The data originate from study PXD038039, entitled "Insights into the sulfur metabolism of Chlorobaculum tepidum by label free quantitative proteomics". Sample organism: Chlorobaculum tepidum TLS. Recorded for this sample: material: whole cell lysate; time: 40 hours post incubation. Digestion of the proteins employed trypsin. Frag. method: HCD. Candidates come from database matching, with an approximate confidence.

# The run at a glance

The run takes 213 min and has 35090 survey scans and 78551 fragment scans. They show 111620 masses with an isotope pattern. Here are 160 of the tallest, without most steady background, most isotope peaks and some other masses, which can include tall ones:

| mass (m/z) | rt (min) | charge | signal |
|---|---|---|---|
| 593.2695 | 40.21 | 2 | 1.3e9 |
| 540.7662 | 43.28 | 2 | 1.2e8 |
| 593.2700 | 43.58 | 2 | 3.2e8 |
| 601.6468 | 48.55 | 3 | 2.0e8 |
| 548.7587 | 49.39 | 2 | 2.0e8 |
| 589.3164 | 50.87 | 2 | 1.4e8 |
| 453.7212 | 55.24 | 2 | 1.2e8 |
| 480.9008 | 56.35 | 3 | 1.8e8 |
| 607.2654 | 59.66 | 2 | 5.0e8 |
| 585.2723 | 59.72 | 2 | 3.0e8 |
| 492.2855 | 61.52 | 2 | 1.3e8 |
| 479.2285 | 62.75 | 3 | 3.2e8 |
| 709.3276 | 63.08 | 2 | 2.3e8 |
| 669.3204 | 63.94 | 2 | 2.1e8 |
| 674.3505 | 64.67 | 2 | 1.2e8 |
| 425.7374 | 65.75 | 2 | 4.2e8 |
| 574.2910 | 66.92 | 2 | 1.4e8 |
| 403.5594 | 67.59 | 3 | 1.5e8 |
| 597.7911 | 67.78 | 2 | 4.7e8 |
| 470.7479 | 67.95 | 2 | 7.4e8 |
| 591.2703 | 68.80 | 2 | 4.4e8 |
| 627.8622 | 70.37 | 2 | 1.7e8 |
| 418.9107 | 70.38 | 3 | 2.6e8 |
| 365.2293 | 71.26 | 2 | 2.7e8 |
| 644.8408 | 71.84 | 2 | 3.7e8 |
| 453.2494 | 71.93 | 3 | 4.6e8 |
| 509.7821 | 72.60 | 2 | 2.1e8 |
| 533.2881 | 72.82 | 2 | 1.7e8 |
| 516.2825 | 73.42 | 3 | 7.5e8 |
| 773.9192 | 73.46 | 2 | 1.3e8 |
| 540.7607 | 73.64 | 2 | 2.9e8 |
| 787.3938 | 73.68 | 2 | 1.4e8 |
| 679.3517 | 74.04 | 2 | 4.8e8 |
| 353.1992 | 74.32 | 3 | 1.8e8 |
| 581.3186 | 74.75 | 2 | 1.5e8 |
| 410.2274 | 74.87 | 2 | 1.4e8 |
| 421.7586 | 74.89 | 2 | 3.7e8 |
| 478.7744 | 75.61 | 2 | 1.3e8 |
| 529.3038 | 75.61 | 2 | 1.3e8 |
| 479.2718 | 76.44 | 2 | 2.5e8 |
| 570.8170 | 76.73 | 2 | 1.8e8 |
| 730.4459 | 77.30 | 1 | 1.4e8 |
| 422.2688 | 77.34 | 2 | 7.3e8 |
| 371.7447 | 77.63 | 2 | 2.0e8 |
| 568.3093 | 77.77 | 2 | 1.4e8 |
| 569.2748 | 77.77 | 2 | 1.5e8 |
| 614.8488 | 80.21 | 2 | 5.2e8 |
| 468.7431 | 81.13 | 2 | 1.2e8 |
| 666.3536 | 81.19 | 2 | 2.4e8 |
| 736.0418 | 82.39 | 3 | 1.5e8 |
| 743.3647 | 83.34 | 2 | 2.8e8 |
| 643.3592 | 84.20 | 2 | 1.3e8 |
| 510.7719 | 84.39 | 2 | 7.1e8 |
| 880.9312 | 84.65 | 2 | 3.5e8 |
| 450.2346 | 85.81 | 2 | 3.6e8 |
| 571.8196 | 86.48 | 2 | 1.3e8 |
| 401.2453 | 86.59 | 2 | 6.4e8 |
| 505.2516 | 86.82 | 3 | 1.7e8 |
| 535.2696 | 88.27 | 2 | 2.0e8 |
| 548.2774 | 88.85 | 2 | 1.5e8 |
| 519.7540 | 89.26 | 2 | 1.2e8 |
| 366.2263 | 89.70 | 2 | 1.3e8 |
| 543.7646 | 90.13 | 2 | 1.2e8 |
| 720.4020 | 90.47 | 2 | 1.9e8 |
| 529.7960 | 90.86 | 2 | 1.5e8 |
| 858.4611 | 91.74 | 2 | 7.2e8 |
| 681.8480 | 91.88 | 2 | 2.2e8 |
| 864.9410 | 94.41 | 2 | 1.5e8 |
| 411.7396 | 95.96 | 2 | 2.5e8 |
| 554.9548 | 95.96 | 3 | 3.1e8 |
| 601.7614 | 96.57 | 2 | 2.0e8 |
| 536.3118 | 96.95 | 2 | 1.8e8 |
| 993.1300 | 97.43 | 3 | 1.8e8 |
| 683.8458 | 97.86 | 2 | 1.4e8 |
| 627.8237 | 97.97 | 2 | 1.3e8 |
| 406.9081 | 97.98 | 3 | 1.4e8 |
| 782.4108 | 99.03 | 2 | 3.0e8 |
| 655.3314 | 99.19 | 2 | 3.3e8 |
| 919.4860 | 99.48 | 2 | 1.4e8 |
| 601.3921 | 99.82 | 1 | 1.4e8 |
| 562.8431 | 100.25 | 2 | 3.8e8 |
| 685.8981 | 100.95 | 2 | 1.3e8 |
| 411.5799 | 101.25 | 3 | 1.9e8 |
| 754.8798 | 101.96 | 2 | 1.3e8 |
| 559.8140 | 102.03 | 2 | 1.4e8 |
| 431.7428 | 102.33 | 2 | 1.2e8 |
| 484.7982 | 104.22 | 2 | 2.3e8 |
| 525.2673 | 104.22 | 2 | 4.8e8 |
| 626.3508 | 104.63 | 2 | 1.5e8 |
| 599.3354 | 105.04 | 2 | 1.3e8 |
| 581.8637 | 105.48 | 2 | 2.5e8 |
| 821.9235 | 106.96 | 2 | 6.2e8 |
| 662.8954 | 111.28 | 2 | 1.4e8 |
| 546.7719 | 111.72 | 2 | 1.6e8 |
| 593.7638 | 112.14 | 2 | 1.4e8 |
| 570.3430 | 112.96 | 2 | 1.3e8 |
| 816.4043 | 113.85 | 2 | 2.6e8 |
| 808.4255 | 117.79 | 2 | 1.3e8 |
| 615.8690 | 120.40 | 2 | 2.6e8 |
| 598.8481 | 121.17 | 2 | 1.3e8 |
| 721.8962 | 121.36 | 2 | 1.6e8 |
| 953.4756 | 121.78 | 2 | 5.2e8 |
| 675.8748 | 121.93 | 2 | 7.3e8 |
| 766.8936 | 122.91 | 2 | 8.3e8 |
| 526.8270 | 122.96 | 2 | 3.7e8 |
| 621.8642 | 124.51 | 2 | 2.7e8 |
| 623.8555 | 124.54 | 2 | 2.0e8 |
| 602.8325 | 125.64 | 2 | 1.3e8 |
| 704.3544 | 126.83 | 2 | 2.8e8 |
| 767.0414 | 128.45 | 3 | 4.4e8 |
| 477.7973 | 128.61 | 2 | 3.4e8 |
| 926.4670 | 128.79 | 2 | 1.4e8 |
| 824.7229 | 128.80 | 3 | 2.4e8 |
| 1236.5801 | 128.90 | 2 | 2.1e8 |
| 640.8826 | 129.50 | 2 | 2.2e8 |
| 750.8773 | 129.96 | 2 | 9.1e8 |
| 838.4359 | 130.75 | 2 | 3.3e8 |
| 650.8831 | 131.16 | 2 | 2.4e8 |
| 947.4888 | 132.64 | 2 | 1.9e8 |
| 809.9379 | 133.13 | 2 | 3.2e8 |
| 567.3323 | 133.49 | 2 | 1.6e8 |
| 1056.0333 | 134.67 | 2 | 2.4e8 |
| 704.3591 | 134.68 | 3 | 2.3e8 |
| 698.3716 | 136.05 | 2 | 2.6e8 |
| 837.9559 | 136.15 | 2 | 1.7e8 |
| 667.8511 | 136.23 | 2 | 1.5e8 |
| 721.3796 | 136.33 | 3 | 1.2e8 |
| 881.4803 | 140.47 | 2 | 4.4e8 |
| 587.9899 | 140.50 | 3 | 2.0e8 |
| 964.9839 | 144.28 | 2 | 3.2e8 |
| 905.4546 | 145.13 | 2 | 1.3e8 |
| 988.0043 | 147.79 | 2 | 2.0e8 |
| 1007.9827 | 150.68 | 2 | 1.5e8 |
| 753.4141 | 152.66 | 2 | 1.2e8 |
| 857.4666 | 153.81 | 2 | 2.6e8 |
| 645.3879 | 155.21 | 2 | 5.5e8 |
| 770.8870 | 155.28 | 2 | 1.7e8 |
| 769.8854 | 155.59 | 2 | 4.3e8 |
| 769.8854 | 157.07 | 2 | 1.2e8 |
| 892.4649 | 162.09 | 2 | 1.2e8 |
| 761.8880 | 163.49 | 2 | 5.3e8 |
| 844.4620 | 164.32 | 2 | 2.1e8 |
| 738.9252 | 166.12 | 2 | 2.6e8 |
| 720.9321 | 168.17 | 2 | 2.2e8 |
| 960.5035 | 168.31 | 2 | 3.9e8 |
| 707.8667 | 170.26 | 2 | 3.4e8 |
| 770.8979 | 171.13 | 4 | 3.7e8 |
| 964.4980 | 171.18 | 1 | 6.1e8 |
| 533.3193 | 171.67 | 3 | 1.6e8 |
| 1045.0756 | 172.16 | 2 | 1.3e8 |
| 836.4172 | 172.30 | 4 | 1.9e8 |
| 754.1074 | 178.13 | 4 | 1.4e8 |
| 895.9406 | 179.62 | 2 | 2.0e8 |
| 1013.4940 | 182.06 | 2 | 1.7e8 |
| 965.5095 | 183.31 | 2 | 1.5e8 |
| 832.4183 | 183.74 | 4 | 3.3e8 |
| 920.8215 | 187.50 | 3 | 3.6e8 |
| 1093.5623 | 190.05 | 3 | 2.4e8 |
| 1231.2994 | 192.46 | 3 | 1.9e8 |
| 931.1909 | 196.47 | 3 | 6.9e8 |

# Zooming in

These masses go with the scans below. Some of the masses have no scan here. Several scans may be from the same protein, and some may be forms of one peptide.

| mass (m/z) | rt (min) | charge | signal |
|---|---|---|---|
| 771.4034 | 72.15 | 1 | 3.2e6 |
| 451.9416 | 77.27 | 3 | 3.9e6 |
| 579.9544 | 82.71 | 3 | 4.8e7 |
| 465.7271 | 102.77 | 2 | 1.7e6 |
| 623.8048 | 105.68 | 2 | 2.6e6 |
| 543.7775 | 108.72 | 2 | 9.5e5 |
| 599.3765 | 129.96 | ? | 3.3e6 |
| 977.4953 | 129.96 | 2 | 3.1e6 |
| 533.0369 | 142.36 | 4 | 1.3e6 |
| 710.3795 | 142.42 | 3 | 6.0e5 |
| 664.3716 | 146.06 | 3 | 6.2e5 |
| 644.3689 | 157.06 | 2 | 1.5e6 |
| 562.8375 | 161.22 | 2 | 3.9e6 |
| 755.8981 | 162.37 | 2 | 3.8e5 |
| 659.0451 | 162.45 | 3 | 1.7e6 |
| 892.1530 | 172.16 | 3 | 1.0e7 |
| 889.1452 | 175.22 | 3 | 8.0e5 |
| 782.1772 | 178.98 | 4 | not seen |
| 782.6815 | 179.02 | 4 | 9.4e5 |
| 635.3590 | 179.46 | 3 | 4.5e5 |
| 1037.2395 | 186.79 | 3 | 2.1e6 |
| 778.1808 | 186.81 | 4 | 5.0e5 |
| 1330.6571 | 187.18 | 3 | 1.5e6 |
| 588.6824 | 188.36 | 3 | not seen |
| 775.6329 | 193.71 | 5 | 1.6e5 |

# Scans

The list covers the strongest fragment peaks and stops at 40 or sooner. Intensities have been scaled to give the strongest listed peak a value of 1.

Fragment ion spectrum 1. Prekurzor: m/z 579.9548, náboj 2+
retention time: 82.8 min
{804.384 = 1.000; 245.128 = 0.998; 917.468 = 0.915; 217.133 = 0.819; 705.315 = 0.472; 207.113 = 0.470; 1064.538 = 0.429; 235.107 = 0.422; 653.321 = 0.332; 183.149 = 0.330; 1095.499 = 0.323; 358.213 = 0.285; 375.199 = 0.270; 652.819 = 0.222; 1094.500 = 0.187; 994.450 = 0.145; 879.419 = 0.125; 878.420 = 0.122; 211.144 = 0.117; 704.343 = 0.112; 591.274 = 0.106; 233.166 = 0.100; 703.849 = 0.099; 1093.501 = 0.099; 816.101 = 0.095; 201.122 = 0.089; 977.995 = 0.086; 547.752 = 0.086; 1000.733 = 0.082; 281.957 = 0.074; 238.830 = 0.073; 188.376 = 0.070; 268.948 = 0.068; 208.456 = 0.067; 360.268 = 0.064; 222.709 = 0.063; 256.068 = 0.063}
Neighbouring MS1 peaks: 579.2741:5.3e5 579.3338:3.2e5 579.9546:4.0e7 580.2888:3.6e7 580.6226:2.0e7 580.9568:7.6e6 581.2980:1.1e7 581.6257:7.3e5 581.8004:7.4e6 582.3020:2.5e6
Match: none found

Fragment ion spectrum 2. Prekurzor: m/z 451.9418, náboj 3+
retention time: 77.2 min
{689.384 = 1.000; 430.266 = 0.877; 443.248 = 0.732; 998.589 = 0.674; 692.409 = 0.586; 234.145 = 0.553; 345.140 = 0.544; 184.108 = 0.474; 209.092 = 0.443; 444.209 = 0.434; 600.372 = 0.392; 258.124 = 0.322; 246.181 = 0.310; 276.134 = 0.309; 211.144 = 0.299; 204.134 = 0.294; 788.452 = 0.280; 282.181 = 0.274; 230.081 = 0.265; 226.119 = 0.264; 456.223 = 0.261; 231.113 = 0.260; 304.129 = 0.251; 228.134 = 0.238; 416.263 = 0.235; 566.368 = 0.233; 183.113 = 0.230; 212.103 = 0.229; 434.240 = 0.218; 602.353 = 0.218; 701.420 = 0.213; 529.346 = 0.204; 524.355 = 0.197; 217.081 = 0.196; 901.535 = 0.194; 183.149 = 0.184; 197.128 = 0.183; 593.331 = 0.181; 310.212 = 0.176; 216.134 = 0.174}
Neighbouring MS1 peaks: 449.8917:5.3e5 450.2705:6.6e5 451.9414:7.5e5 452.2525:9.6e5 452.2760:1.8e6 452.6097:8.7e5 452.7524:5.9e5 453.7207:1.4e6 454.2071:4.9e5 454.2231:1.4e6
Match: LNKPLVSEQVVK (almost certain, 99%)
Source protein: alanine dehydrogenase (CT0650, Q8KEN6)
Fragment annotation: y_2+ 246.181 | y_5+ 602.353 | y_6+ 689.384 | y_7+ 788.452 | y_8+ 901.535 | y_9+ 998.589 | b_2+ 228.134 | b_5+ 566.368 | int. PLV 310.212 | int. SEQ 345.140 | int. VSEQ 444.209

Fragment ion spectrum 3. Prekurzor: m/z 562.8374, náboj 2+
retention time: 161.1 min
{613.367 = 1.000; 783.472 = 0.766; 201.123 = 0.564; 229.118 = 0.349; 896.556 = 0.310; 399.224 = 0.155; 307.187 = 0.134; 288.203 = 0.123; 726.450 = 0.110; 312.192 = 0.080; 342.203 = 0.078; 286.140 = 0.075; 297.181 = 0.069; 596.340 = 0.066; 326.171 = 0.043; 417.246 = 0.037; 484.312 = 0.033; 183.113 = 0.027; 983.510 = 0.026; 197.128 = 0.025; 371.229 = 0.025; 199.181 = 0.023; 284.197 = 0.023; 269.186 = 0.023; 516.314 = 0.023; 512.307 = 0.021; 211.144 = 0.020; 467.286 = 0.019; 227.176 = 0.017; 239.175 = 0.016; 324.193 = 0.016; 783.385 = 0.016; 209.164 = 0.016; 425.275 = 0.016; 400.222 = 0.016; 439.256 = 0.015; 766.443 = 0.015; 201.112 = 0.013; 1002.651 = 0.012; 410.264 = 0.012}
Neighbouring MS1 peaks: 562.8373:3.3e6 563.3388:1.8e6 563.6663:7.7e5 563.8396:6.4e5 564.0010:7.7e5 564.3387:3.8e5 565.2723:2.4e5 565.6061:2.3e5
Match: DLLGLPVELR (almost certain, 99%)
Source protein: Pyridoxal phosphate biosynthetic protein PdxA (pdxA, Q8KEU1)
Fragment annotation: y_2+ 288.203 | y_3+ 417.246 | y_4+ 516.314 | y_5+ 613.367 | y_5++ 307.187 | y_6+ 726.450 | y_7+ 783.472 | y_8+ 896.556 | b_2+ 229.118 | b_3+ 342.203 | b_4+ 399.224 | b_5+ 512.307 | y_3-NH3+ 400.222 | y_5-NH3+ 596.340 | y_7-NH3+ 766.443 | b_3-H2O+ 324.193 | a_2+ 201.123 | a_4+ 371.229 | a_5+ 484.312 | int. PV 197.128 | int. LL-CO 199.181 | int. LP 211.144 | int. LL 227.176 | int. LLG 284.197 | int. PVE 326.171 | int. LPVE 439.256

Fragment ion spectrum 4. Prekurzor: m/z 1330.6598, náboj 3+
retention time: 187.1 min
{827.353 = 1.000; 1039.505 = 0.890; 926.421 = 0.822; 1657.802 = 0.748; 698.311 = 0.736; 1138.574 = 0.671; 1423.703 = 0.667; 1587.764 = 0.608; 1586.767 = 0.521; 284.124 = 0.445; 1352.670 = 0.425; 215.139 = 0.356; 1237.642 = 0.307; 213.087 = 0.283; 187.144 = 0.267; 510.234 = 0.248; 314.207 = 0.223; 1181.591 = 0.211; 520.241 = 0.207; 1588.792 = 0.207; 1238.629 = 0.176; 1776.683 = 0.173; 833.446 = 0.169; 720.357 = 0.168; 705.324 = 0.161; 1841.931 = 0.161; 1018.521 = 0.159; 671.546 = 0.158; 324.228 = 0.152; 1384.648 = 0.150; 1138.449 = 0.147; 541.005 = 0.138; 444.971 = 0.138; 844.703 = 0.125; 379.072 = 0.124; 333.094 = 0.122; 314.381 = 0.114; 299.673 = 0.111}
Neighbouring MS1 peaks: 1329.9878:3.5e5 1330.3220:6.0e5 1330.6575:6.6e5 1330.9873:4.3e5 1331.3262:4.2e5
Match: unassigned

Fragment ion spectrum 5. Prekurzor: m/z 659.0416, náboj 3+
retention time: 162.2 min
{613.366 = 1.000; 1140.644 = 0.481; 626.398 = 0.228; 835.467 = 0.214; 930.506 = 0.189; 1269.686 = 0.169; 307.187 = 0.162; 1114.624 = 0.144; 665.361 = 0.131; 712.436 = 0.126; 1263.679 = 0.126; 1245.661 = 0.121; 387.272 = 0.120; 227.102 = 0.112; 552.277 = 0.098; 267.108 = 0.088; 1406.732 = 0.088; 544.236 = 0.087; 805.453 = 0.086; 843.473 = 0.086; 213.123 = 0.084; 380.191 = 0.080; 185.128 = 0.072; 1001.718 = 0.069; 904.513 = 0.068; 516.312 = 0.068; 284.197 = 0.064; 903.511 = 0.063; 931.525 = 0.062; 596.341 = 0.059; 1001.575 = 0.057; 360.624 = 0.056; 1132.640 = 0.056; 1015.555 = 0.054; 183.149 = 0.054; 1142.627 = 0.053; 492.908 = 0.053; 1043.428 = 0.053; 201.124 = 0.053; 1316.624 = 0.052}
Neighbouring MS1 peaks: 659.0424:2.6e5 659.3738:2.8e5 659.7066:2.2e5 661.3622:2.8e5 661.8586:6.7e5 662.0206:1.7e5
Match: VALATIHEPLSMVPELVR (almost certain, 99%)
Source protein: Pyridoxal phosphate biosynthetic protein PdxA (pdxA, Q8KEU1)
Fragment annotation: y_3+ 387.272 | y_4+ 516.312 | y_5+ 613.366 | y_5++ 307.187 | y_6+ 712.436 | y_7+ 843.473 | y_8+ 930.506 | y_10+ 1140.644 | y_11+ 1269.686 | b_3+ 284.197 | b_8+ 835.467 | b_11+ 1132.640 | b_12+ 1263.679 | y_5-NH3+ 596.341 | b_11-H2O+ 1114.624 | b_12-H2O+ 1245.661 | int. AL 185.128 | int. LS 201.124 | int. EP 227.102 | int. HE 267.108 | int. IHE 380.191

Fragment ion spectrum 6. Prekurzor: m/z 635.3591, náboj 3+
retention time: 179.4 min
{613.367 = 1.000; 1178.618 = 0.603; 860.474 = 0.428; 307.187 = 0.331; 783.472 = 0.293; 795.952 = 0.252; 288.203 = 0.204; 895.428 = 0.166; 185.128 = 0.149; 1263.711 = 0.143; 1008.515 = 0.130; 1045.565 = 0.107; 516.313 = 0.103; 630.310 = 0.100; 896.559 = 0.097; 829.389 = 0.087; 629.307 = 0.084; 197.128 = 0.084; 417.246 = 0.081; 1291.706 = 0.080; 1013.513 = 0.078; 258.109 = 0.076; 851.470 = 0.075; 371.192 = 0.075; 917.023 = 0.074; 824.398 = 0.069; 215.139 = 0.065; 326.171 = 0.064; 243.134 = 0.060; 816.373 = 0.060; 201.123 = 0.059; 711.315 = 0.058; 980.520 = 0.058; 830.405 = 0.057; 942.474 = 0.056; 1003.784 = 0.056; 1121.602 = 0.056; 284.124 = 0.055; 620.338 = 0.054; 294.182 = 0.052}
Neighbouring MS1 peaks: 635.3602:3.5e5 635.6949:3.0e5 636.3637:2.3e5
Relative to scan 3, this peptide measures about 779.40 Da heavier. Recurring here: scan 3's y_2+, y_3+, y_4+, y_5+, y_5++, y_7+ and y_8+. Shifted by that mass: scan 3's b_2+ to 1008.515 (b_8+ here), b_3+ to 1121.602 (b_9+ here), b_4+ to 1178.618 (b_10+ here), b_5+ to 1291.706 (b_11+ here).
Match: ALEFYRDLLGLPVELR (almost certain, 99%)
Source protein: Pyridoxal phosphate biosynthetic protein PdxA (pdxA, Q8KEU1)
Fragment annotation: y_2+ 288.203 | y_3+ 417.246 | y_4+ 516.313 | y_5+ 613.367 | y_5++ 307.187 | y_7+ 783.472 | y_8+ 896.559 | y_13++ 795.952 | y_14++ 860.474 | y_15++ 917.023 | b_2+ 185.128 | b_7+ 895.428 | b_8+ 1008.515 | b_9+ 1121.602 | b_10+ 1178.618 | b_11+ 1291.706 | y_14-H2O++ 851.470 | a_8+ 980.520 | a_11+ 1263.711 | int. PV 197.128 | int. LE-CO 215.139 | int. LE 243.134 | int. PVE 326.171

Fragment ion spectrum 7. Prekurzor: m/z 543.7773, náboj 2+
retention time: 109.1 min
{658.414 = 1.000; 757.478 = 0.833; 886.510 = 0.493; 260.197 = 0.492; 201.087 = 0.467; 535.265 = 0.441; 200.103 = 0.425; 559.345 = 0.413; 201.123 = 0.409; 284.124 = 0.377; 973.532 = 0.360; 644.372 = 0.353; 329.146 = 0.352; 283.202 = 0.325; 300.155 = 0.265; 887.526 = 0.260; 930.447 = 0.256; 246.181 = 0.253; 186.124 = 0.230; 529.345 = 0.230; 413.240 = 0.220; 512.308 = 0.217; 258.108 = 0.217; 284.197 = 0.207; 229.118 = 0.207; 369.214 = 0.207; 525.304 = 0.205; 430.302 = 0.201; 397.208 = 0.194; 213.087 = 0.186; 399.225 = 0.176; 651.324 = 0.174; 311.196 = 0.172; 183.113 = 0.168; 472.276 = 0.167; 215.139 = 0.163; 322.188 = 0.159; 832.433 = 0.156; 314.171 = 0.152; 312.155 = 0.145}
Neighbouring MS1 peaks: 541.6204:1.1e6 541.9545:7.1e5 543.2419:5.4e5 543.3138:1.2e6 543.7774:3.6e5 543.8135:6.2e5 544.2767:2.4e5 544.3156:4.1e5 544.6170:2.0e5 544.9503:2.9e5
Match: RFEAFFNR (highly likely, 90%)
Source protein: alanine dehydrogenase (CT0650, Q8KEN6)
Fragment annotation: y_7+ 930.447 | b_5+ 651.324 | precursor-NH3++ 535.265
Another precursor seems to contribute: AGAEVVEALVK, 2+, precursor 543.31. Ions: b_3+ 200.103 | y_2+ 246.181 | b_4+ 329.146 | y_4+ 430.302 | y_5+ 559.345 | y_6+ 658.414 | y_7+ 757.478

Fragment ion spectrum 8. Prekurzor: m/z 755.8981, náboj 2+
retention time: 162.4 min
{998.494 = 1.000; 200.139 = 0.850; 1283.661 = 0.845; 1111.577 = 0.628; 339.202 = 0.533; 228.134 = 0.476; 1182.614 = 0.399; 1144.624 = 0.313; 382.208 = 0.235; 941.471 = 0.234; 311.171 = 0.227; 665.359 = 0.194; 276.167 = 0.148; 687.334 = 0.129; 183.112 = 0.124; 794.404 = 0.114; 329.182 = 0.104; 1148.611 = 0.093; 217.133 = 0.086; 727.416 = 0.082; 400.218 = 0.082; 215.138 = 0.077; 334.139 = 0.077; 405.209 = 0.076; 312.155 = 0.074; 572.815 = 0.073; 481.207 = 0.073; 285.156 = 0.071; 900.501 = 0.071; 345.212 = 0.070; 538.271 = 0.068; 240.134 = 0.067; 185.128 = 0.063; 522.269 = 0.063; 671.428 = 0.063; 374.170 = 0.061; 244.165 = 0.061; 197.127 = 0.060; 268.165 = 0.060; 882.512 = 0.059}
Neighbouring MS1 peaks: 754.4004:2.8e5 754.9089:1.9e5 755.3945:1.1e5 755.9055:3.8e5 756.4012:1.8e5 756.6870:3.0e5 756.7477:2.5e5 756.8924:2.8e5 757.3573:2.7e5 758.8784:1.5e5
Match: NITALGFEFIETR (almost certain, 99%)
Source protein: alanine dehydrogenase (CT0650, Q8KEN6)
Fragment annotation: y_2+ 276.167 | y_3+ 405.209 | y_5+ 665.359 | y_6+ 794.404 | y_7+ 941.471 | y_8+ 998.494 | y_9+ 1111.577 | y_10+ 1182.614 | y_11+ 1283.661 | b_2+ 228.134 | b_3+ 329.182 | b_4+ 400.218 | b_3-H2O+ 311.171 | b_3-NH3+ 312.155 | b_4-H2O+ 382.208 | a_2+ 200.139 | int. AL 185.128 | int. IT-H2O 197.127 | int. IT 215.138 | int. GFE 334.139 | int. GFEF 481.207

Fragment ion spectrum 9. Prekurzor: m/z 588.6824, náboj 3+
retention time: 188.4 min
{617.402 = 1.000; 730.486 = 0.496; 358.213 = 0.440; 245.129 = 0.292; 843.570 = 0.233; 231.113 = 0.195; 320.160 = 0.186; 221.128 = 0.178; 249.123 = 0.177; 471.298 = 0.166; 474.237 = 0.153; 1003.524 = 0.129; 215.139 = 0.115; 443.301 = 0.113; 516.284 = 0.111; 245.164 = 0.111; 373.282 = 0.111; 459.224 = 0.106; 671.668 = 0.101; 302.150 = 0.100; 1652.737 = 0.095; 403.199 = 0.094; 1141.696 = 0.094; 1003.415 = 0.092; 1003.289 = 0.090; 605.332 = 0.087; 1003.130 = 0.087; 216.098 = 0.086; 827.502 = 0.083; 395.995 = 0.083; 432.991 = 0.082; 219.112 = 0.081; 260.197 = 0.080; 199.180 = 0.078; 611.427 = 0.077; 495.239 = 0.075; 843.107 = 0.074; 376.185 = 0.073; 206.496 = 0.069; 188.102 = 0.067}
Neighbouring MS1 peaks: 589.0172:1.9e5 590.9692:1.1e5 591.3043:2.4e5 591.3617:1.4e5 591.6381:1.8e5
Match: TATFALTNTLLPFLLK (highly likely, 85%)
Source protein: alanine dehydrogenase (CT0650, Q8KEN6)
Fragment annotation: y_2+ 260.197 | y_3+ 373.282 | y_5+ 617.402 | y_6+ 730.486 | y_7+ 843.570 | b_6+ 605.332 | y_10-H2O+ 1141.696 | b_4-H2O+ 403.199 | b_5-H2O+ 474.237 | int. ATF-H2O 302.150 | int. ATF 320.160 | int. LPF 358.213 | int. LLPF 471.298

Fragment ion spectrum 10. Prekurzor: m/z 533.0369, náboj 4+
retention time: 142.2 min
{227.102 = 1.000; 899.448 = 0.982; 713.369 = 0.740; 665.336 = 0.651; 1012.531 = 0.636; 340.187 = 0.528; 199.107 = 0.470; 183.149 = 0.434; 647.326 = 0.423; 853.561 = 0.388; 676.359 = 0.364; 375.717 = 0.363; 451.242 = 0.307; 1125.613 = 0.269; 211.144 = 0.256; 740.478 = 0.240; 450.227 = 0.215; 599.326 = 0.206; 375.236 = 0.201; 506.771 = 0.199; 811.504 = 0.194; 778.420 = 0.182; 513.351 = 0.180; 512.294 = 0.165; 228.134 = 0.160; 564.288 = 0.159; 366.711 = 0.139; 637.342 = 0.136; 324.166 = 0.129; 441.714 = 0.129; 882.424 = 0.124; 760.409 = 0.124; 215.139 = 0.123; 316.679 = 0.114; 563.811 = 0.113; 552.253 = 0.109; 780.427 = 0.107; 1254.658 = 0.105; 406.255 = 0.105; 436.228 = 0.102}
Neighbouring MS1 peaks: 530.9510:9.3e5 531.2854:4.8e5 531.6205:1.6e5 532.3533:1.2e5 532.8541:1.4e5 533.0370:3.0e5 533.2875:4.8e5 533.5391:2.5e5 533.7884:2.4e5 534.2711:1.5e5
Match: LNAHQTIPEILWNSHSLR (almost certain, 99%)
Source protein: alanine dehydrogenase (CT0650, Q8KEN6)
Fragment annotation: y_3+ 375.236 | y_4+ 512.294 | y_5+ 599.326 | y_6+ 713.369 | y_7+ 899.448 | y_7++ 450.227 | y_8+ 1012.531 | y_8++ 506.771 | y_9+ 1125.613 | y_10+ 1254.658 | y_11++ 676.359 | y_11+++ 451.242 | b_2+ 228.134 | b_4+ 436.228 | b_5+ 564.288 | b_6+ 665.336 | b_7+ 778.420 | y_7-NH3+ 882.424 | y_7-NH3++ 441.714 | b_6-H2O+ 647.326 | b_6-H2O++ 324.166 | b_7-H2O+ 760.409 | a_6+ 637.342 | int. IP-CO 183.149 | int. PE-CO 199.107 | int. IP 211.144 | int. TI 215.139 | int. PE 227.102 | int. IPE 340.187

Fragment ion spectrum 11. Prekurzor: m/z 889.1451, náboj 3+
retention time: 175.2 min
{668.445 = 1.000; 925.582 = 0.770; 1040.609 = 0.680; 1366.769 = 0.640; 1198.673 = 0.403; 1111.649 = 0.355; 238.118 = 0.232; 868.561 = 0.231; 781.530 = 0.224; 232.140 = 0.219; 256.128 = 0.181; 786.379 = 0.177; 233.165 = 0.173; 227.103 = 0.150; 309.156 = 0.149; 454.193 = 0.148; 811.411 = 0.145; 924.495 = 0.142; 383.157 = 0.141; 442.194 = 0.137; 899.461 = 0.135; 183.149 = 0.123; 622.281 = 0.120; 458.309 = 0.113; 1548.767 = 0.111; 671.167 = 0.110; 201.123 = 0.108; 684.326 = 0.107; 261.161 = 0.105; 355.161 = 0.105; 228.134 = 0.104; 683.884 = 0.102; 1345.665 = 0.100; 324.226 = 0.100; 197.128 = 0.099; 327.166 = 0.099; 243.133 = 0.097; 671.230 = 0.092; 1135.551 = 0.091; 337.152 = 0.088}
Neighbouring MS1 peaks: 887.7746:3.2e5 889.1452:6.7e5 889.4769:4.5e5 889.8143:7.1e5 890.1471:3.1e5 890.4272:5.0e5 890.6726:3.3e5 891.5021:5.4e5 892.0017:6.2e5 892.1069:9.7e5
Match: FLQNGPELLESAPASADGSLPILLGR (almost certain, 99%)
Source protein: ABC transporter permease (CT1103, Q8KDE9)
Fragment annotation: y_2+ 232.140 | y_4+ 458.309 | y_6+ 668.445 | y_7+ 781.530 | y_8+ 868.561 | y_9+ 925.582 | y_10+ 1040.609 | y_11+ 1111.649 | y_12+ 1198.673 | y_14+ 1366.769 | y_14++ 683.884 | b_2+ 261.161 | b_7+ 786.379 | b_8+ 899.461 | a_2+ 233.165 | int. SL 201.123 | int. PE 227.103 | int. SAP-H2O 238.118 | int. EL 243.133 | int. SAP 256.128 | int. LPI 324.226 | int. SAPA 327.166 | int. PASAD 442.194

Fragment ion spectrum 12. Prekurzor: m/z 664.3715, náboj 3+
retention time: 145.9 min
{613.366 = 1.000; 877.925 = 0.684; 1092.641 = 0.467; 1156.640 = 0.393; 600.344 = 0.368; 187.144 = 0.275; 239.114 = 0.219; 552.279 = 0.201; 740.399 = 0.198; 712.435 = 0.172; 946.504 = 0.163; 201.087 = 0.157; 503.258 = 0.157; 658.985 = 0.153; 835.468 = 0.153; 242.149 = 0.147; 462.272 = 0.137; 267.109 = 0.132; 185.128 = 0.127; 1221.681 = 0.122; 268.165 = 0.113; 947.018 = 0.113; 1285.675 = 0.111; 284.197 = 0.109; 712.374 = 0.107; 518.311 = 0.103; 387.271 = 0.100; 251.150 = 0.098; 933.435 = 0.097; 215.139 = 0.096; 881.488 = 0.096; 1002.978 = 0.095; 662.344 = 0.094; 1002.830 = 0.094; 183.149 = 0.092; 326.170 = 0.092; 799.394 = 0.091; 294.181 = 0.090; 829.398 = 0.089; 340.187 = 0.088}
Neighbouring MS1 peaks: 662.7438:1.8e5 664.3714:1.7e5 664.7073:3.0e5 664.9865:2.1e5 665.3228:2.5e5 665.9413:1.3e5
Relative to scan 5, the neutral mass is about 15.99 Da heavier. Shared peaks include scan 5's b_3+, b_8+, y_3+, y_5+ and y_6+. Moved by the same mass: that scan's y_8+ to 946.504, y_10+ to 1156.640, y_11+ to 1285.675.
Match: VALATIHEPLSM[+15.9949]VPELVR (highly likely, 90%)
Source protein: Pyridoxal phosphate biosynthetic protein PdxA (pdxA, Q8KEU1)
Fragment annotation: y_3+ 387.271 | y_5+ 613.366 | y_6+ 712.435 | y_8+ 946.504 | y_10+ 1156.640 | y_11+ 1285.675 | b_3+ 284.197 | b_8+ 835.468 | y_10-CH4SO+ 1092.641 | y_11-CH4SO+ 1221.681 | int. VPE 326.170 | int. EPL 340.187

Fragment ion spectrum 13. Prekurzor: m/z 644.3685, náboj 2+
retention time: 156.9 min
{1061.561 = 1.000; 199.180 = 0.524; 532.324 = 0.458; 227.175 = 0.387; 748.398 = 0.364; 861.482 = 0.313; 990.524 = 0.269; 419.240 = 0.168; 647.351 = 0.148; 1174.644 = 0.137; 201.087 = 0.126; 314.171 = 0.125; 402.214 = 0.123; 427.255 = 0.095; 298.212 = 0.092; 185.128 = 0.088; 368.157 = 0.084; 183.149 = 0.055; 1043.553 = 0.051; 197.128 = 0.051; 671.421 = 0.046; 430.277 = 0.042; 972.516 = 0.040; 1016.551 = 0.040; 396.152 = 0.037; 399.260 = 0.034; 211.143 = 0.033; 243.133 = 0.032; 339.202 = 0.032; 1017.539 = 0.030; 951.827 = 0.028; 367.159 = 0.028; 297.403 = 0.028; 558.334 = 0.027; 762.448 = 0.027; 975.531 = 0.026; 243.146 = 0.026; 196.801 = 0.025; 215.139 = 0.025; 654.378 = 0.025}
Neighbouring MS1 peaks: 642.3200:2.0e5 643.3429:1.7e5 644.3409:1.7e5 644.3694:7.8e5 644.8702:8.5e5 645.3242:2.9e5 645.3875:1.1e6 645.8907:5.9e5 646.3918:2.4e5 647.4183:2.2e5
Match: ILAELTDLPFR (almost certain, 99%)
Source protein: alanine dehydrogenase (CT0650, Q8KEN6)
Fragment annotation: y_3+ 419.240 | y_4+ 532.324 | y_5+ 647.351 | y_6+ 748.398 | y_7+ 861.482 | y_8+ 990.524 | y_9+ 1061.561 | y_10+ 1174.644 | b_2+ 227.175 | b_3+ 298.212 | b_4+ 427.255 | y_3-NH3+ 402.214 | y_8-H2O+ 972.516 | y_9-H2O+ 1043.553 | a_2+ 199.180 | a_4+ 399.260 | int. LP-CO 183.149 | int. LA 185.128 | int. LT-H2O 197.128 | int. AE 201.087 | int. LP 211.143 | int. LT 215.139 | int. EL 243.133 | int. LAE 314.171

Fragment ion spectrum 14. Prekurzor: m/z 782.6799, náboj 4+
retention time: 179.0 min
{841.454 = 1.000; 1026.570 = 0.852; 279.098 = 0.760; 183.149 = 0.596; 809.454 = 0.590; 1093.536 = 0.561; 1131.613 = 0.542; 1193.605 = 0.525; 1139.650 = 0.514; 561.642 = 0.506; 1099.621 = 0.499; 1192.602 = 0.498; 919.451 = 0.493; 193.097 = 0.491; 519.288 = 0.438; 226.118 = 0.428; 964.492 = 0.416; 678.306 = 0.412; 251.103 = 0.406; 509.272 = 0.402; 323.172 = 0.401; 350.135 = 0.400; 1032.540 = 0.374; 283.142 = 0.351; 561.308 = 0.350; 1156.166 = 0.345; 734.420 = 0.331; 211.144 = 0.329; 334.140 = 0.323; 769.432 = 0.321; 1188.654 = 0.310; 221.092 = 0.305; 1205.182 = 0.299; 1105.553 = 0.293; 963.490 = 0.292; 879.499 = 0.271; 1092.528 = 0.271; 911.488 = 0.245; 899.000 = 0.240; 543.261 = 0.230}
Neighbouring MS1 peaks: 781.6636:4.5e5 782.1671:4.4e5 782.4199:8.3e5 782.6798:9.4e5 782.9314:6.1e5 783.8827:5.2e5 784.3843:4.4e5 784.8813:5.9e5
Match: VSPPQPEELQLLLPGQM[+15.9949]LISAVHLGTVSR selected as M+2 (more likely than not, 70%); or VSPPQPEELQLLLP[+15.9949]GQMLISAVHLGTVSR selected as M+2 (less likely, 15%)
Source protein: alanine dehydrogenase (CT0650, Q8KEN6)
Fragment annotation under the best match: y_5+ 519.288 | y_7+ 769.432 | y_10+ 1026.570 | y_11+ 1139.650 | y_16++ 841.454 | y_16+++ 561.308 | b_5+ 509.272 | b_10+ 1105.553 | y_16-CH4SO++ 809.454 | int. PGQ 283.142 | int. PPQ 323.172 | int. PGQM[+15.9949]L 543.261 | int. PPQPEE 678.306 | y_16+++ 13C 561.642

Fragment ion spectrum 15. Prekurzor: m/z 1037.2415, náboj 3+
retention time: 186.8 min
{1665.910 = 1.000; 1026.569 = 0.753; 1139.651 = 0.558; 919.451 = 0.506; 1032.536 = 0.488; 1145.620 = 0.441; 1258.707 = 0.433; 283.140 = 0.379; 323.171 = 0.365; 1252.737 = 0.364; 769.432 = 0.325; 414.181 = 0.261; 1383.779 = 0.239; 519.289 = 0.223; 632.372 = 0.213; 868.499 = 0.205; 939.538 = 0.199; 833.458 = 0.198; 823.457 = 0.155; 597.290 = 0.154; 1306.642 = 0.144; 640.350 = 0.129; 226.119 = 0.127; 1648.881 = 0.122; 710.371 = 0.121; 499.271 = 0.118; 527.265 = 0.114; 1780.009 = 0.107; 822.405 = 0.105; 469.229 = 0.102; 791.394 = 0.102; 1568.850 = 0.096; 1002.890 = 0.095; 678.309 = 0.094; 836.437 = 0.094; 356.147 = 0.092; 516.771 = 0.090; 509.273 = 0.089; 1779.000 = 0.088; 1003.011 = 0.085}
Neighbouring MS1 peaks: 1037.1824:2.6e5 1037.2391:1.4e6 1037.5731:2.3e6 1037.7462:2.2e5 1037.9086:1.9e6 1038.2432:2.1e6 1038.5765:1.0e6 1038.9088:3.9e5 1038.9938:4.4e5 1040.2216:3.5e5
Match: VSPPQPEELQLLLPGQMLISAVHLGTVSR (highly likely, 90%)
Source protein: alanine dehydrogenase (CT0650, Q8KEN6)
Fragment annotation: y_5+ 519.289 | y_6+ 632.372 | y_7+ 769.432 | y_8+ 868.499 | y_9+ 939.538 | y_10+ 1026.569 | y_11+ 1139.651 | y_12+ 1252.737 | y_13+ 1383.779 | y_15+ 1568.850 | y_16+ 1665.910 | y_16++ 833.458 | y_17+ 1779.000 | b_5+ 509.273 | y_16-NH3+ 1648.881 | int. PQ 226.119 | int. PGQ 283.140 | int. PPQ 323.171 | int. PEE 356.147 | int. PGQM 414.181 | int. PEEL 469.229 | int. PGQML 527.265 | int. PEELQ 597.290 | int. PGQMLI 640.350 | int. PPQPEE 678.309 | int. PEELQL 710.371 | y_17+ 13C 1780.009

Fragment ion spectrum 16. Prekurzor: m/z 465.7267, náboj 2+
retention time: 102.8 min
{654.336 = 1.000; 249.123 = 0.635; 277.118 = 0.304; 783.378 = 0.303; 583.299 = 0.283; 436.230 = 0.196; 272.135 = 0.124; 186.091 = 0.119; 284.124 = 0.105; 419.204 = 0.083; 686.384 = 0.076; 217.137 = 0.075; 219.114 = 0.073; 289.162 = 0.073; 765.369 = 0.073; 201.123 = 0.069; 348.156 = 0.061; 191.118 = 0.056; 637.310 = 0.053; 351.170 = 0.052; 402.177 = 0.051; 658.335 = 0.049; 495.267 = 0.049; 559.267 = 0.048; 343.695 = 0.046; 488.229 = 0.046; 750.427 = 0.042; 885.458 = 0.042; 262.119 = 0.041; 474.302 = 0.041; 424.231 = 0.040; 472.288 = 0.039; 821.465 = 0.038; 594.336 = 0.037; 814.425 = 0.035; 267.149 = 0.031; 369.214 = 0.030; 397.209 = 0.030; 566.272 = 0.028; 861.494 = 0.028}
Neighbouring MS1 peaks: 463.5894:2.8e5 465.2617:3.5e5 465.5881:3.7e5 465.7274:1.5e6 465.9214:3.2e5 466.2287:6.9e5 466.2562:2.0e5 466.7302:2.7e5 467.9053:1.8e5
Match: FEAFFNR (almost certain, 99%)
Source protein: alanine dehydrogenase (CT0650, Q8KEN6)
Fragment annotation: y_2+ 289.162 | y_3+ 436.230 | y_4+ 583.299 | y_5+ 654.336 | y_6+ 783.378 | b_2+ 277.118 | b_3+ 348.156 | y_2-NH3+ 272.135 | y_3-NH3+ 419.204 | y_4-NH3+ 566.272 | y_5-NH3+ 637.310 | y_6-H2O+ 765.369 | a_2+ 249.123 | int. AF-CO 191.118 | int. AF 219.114 | int. FN 262.119
Another precursor seems to contribute: LPADIAGVVAHGM[+15.9949]K, 3+, precursor 465.59. Ions: y_3+ 351.170 | b_4+ 397.209 | y_4+ 488.229 | y_5+ 559.267 | y_6+ 658.335 | y_8+ 814.425 | y_9+ 885.458

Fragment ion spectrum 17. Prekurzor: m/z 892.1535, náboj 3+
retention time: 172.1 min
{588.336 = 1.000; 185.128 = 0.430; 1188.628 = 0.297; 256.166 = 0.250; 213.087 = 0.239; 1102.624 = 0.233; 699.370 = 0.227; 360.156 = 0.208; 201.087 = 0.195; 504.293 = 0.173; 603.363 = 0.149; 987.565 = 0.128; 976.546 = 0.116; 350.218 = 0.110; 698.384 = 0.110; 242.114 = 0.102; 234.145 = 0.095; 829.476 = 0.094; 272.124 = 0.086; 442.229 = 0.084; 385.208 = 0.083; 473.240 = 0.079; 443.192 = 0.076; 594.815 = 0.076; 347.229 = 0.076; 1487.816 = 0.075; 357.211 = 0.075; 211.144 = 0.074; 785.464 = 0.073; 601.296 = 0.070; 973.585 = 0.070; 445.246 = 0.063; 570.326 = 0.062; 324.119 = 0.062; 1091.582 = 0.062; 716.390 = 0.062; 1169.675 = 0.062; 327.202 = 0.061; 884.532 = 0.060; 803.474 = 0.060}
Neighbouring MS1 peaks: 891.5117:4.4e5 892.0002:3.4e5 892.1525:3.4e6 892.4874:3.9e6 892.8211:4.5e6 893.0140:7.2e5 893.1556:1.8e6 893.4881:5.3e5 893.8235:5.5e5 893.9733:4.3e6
Match: IAAEPGVLHVLSVAEPDFIQPGSLSK (highly likely, 90%)
Source protein: Pyridoxal phosphate biosynthetic protein PdxA (pdxA, Q8KEU1)
Fragment annotation: y_2+ 234.145 | y_3+ 347.229 | y_6+ 588.336 | y_7+ 716.390 | y_8+ 829.476 | y_9+ 976.546 | y_10+ 1091.582 | y_11+ 1188.628 | y_11++ 594.815 | b_2+ 185.128 | b_3+ 256.166 | b_4+ 385.208 | b_10+ 987.565 | y_6-H2O+ 570.326 | y_7-H2O+ 698.384 | y_7-NH3+ 699.370 | b_12-H2O+ 1169.675 | a_4+ 357.211 | int. AE 201.087 | int. PD 213.087 | int. PGS 242.114 | int. AAE 272.124 | int. VLH 350.218 | int. PDF 360.156 | int. PGSLS 442.229 | int. PDFI 473.240 | int. PGVLH 504.293 | int. PDFIQ 601.296 | int. PGVLHV 603.363

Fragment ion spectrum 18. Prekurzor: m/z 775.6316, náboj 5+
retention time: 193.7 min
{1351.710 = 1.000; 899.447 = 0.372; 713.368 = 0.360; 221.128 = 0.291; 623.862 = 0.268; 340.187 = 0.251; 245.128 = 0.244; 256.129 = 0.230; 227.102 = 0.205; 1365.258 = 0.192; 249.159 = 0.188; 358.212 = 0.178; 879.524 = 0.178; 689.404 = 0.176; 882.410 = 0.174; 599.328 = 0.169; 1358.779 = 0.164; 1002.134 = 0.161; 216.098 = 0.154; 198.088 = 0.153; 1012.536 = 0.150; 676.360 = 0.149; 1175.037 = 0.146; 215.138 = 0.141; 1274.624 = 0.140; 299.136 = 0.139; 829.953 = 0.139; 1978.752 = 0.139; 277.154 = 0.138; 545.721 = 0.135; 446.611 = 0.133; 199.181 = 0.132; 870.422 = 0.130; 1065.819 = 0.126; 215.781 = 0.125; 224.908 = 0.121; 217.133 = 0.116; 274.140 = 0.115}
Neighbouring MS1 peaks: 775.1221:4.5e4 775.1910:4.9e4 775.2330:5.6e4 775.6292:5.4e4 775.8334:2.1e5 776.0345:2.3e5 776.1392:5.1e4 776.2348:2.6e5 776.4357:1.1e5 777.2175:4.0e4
Relative to scan 10, this peptide measures about 1745.00 Da heavier. Recurring here: that scan's y_5+, y_6+, y_7+, y_8+ and y_11++.
Match: TATFALTNTLLPFLLKLNAHQTIPEILWNSHSLR (about even, 60%)
Source protein: alanine dehydrogenase (CT0650, Q8KEN6), if the peptide is right
Fragment annotation: y_5+ 599.328 | y_6+ 713.368 | y_7+ 899.447 | y_8+ 1012.536 | y_11+ 1351.710 | y_11++ 676.360 | b_3+ 274.140 | y_3-NH3+ 358.212 | b_3-H2O+ 256.129 | int. IPE 340.187

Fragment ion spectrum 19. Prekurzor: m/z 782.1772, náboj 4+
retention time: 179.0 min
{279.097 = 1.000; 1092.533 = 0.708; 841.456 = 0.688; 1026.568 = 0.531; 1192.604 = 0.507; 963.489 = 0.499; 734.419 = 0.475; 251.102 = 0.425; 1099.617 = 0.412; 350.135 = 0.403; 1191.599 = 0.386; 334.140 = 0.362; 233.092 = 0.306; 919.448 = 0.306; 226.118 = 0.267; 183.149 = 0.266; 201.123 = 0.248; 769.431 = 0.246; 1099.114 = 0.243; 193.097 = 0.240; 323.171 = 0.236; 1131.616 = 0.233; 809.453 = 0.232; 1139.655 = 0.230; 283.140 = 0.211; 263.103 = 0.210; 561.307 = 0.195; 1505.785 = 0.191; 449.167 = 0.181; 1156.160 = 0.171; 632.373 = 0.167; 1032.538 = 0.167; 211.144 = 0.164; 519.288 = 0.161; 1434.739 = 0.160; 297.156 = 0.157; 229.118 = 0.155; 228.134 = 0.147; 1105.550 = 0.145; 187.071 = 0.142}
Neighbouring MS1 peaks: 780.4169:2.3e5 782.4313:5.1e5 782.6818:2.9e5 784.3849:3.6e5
Against scan 15, the neutral mass is about 15.98 Da heavier. The peaks in common include scan 15's y_5+, y_6+, y_7+, y_10+ and y_11+. Shifted by that mass, divided by the ion's charge: scan 15's y_16++ to 841.456.
Match: VSPPQPEELQLLLPGQM[+15.9949]LISAVHLGTVSR (highly likely, 90%)
Source protein: alanine dehydrogenase (CT0650, Q8KEN6)
Fragment annotation: y_5+ 519.288 | y_6+ 632.373 | y_7+ 769.431 | y_10+ 1026.568 | y_11+ 1139.655 | y_16++ 841.456 | y_16+++ 561.307 | b_10+ 1105.550 | y_16-CH4SO++ 809.453

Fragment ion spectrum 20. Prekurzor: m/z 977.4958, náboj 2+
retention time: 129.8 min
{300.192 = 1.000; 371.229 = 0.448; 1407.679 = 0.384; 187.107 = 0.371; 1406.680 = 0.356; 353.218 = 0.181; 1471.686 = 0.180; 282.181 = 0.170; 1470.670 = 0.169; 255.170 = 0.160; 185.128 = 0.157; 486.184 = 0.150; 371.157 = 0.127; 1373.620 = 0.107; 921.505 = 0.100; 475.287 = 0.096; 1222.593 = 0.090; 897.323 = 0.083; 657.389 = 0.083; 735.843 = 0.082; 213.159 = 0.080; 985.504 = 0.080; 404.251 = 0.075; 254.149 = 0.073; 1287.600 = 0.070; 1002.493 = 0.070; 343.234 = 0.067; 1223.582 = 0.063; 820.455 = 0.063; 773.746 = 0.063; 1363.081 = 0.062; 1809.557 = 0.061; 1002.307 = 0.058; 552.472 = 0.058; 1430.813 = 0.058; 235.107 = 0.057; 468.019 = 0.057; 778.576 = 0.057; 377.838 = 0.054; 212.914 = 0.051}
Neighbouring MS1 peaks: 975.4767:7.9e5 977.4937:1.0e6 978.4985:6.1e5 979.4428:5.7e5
Match: SVLALPSGEDTYM[+15.9949]VAGSLK (highly likely, 90%)
Source protein: Pyridoxal phosphate biosynthetic protein PdxA (pdxA, Q8KEU1)
Fragment annotation: y_4+ 404.251 | y_5+ 475.287 | y_9+ 985.504 | y_13+ 1373.620 | y_14+ 1470.670 | y_14++ 735.843 | b_2+ 187.107 | b_3+ 300.192 | b_4+ 371.229 | y_7-CH4SO+ 657.389 | y_8-CH4SO+ 820.455 | y_9-CH4SO+ 921.505 | y_12-CH4SO+ 1222.593 | y_14-CH4SO+ 1406.680 | b_3-H2O+ 282.181 | b_4-H2O+ 353.218 | a_4+ 343.234 | int. LA 185.128 | int. VL 213.159 | int. PSGE 371.157 | int. PSGED 486.184 | y_14-CH4SO+ 13C 1407.679 | y_14+ 13C 1471.686

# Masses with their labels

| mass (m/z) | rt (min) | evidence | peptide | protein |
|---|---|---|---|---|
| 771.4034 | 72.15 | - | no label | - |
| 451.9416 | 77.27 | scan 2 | LNKPLVSEQVVK | alanine dehydrogenase (Q8KEN6) |
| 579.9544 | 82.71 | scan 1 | no label | - |
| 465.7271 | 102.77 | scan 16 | FEAFFNR | alanine dehydrogenase (Q8KEN6) |
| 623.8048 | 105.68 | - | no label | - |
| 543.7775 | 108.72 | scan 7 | RFEAFFNR | alanine dehydrogenase (Q8KEN6) |
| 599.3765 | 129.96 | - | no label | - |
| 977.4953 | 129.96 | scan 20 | SVLALPSGEDTYM[+15.9949]VAGSLK | pdxA |
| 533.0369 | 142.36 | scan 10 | LNAHQTIPEILWNSHSLR | alanine dehydrogenase (Q8KEN6) |
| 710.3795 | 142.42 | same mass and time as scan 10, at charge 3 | LNAHQTIPEILWNSHSLR | alanine dehydrogenase (Q8KEN6) |
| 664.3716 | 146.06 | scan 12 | VALATIHEPLSM[+15.9949]VPELVR | pdxA |
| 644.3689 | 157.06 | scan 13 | ILAELTDLPFR | alanine dehydrogenase (Q8KEN6) |
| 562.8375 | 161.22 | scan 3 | DLLGLPVELR | pdxA |
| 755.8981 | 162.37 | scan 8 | NITALGFEFIETR | alanine dehydrogenase (Q8KEN6) |
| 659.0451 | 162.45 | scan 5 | VALATIHEPLSMVPELVR | pdxA |
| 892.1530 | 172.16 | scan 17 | IAAEPGVLHVLSVAEPDFIQPGSLSK | pdxA |
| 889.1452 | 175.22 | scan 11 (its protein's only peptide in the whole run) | FLQNGPELLESAPASADGSLPILLGR | ABC transporter permease (Q8KDE9) (rests on one peptide) |
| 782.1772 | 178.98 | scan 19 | VSPPQPEELQLLLPGQM[+15.9949]LISAVHLGTVSR | alanine dehydrogenase (Q8KEN6) |
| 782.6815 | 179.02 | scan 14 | VSPPQPEELQLLLPGQM[+15.9949]LISAVHLGTVSR selected as M+2 (site uncertain) | alanine dehydrogenase (Q8KEN6) |
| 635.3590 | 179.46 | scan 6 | ALEFYRDLLGLPVELR | pdxA |
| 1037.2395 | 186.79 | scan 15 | VSPPQPEELQLLLPGQMLISAVHLGTVSR | alanine dehydrogenase (Q8KEN6) |
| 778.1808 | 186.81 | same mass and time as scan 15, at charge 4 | VSPPQPEELQLLLPGQMLISAVHLGTVSR | alanine dehydrogenase (Q8KEN6) |
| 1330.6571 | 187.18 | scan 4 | no label | - |
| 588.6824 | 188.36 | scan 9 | TATFALTNTLLPFLLK | alanine dehydrogenase (Q8KEN6) |
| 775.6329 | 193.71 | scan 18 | TATFALTNTLLPFLLKLNAHQTIPEILWNSHSLR (uncertain) | alanine dehydrogenase (Q8KEN6), if the peptide is right |

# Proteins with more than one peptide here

- Scans 2, 7, 8, 9, 10, 13, 14, 15, 16 and 19: 8 peptides of alanine dehydrogenase (CT0650, Q8KEN6). These scans cover residues 76-104, 114-126, 209-216, 248-259, 311-344 and 358-368 of its 377 residues. Scan 18 may belong here too.
- Scans 3, 5, 6, 12, 17 and 20: 5 peptides of Pyridoxal phosphate biosynthetic protein PdxA (pdxA, Q8KEU1). These scans cover residues 21-55, 66-91 and 162-179 of its 334 residues.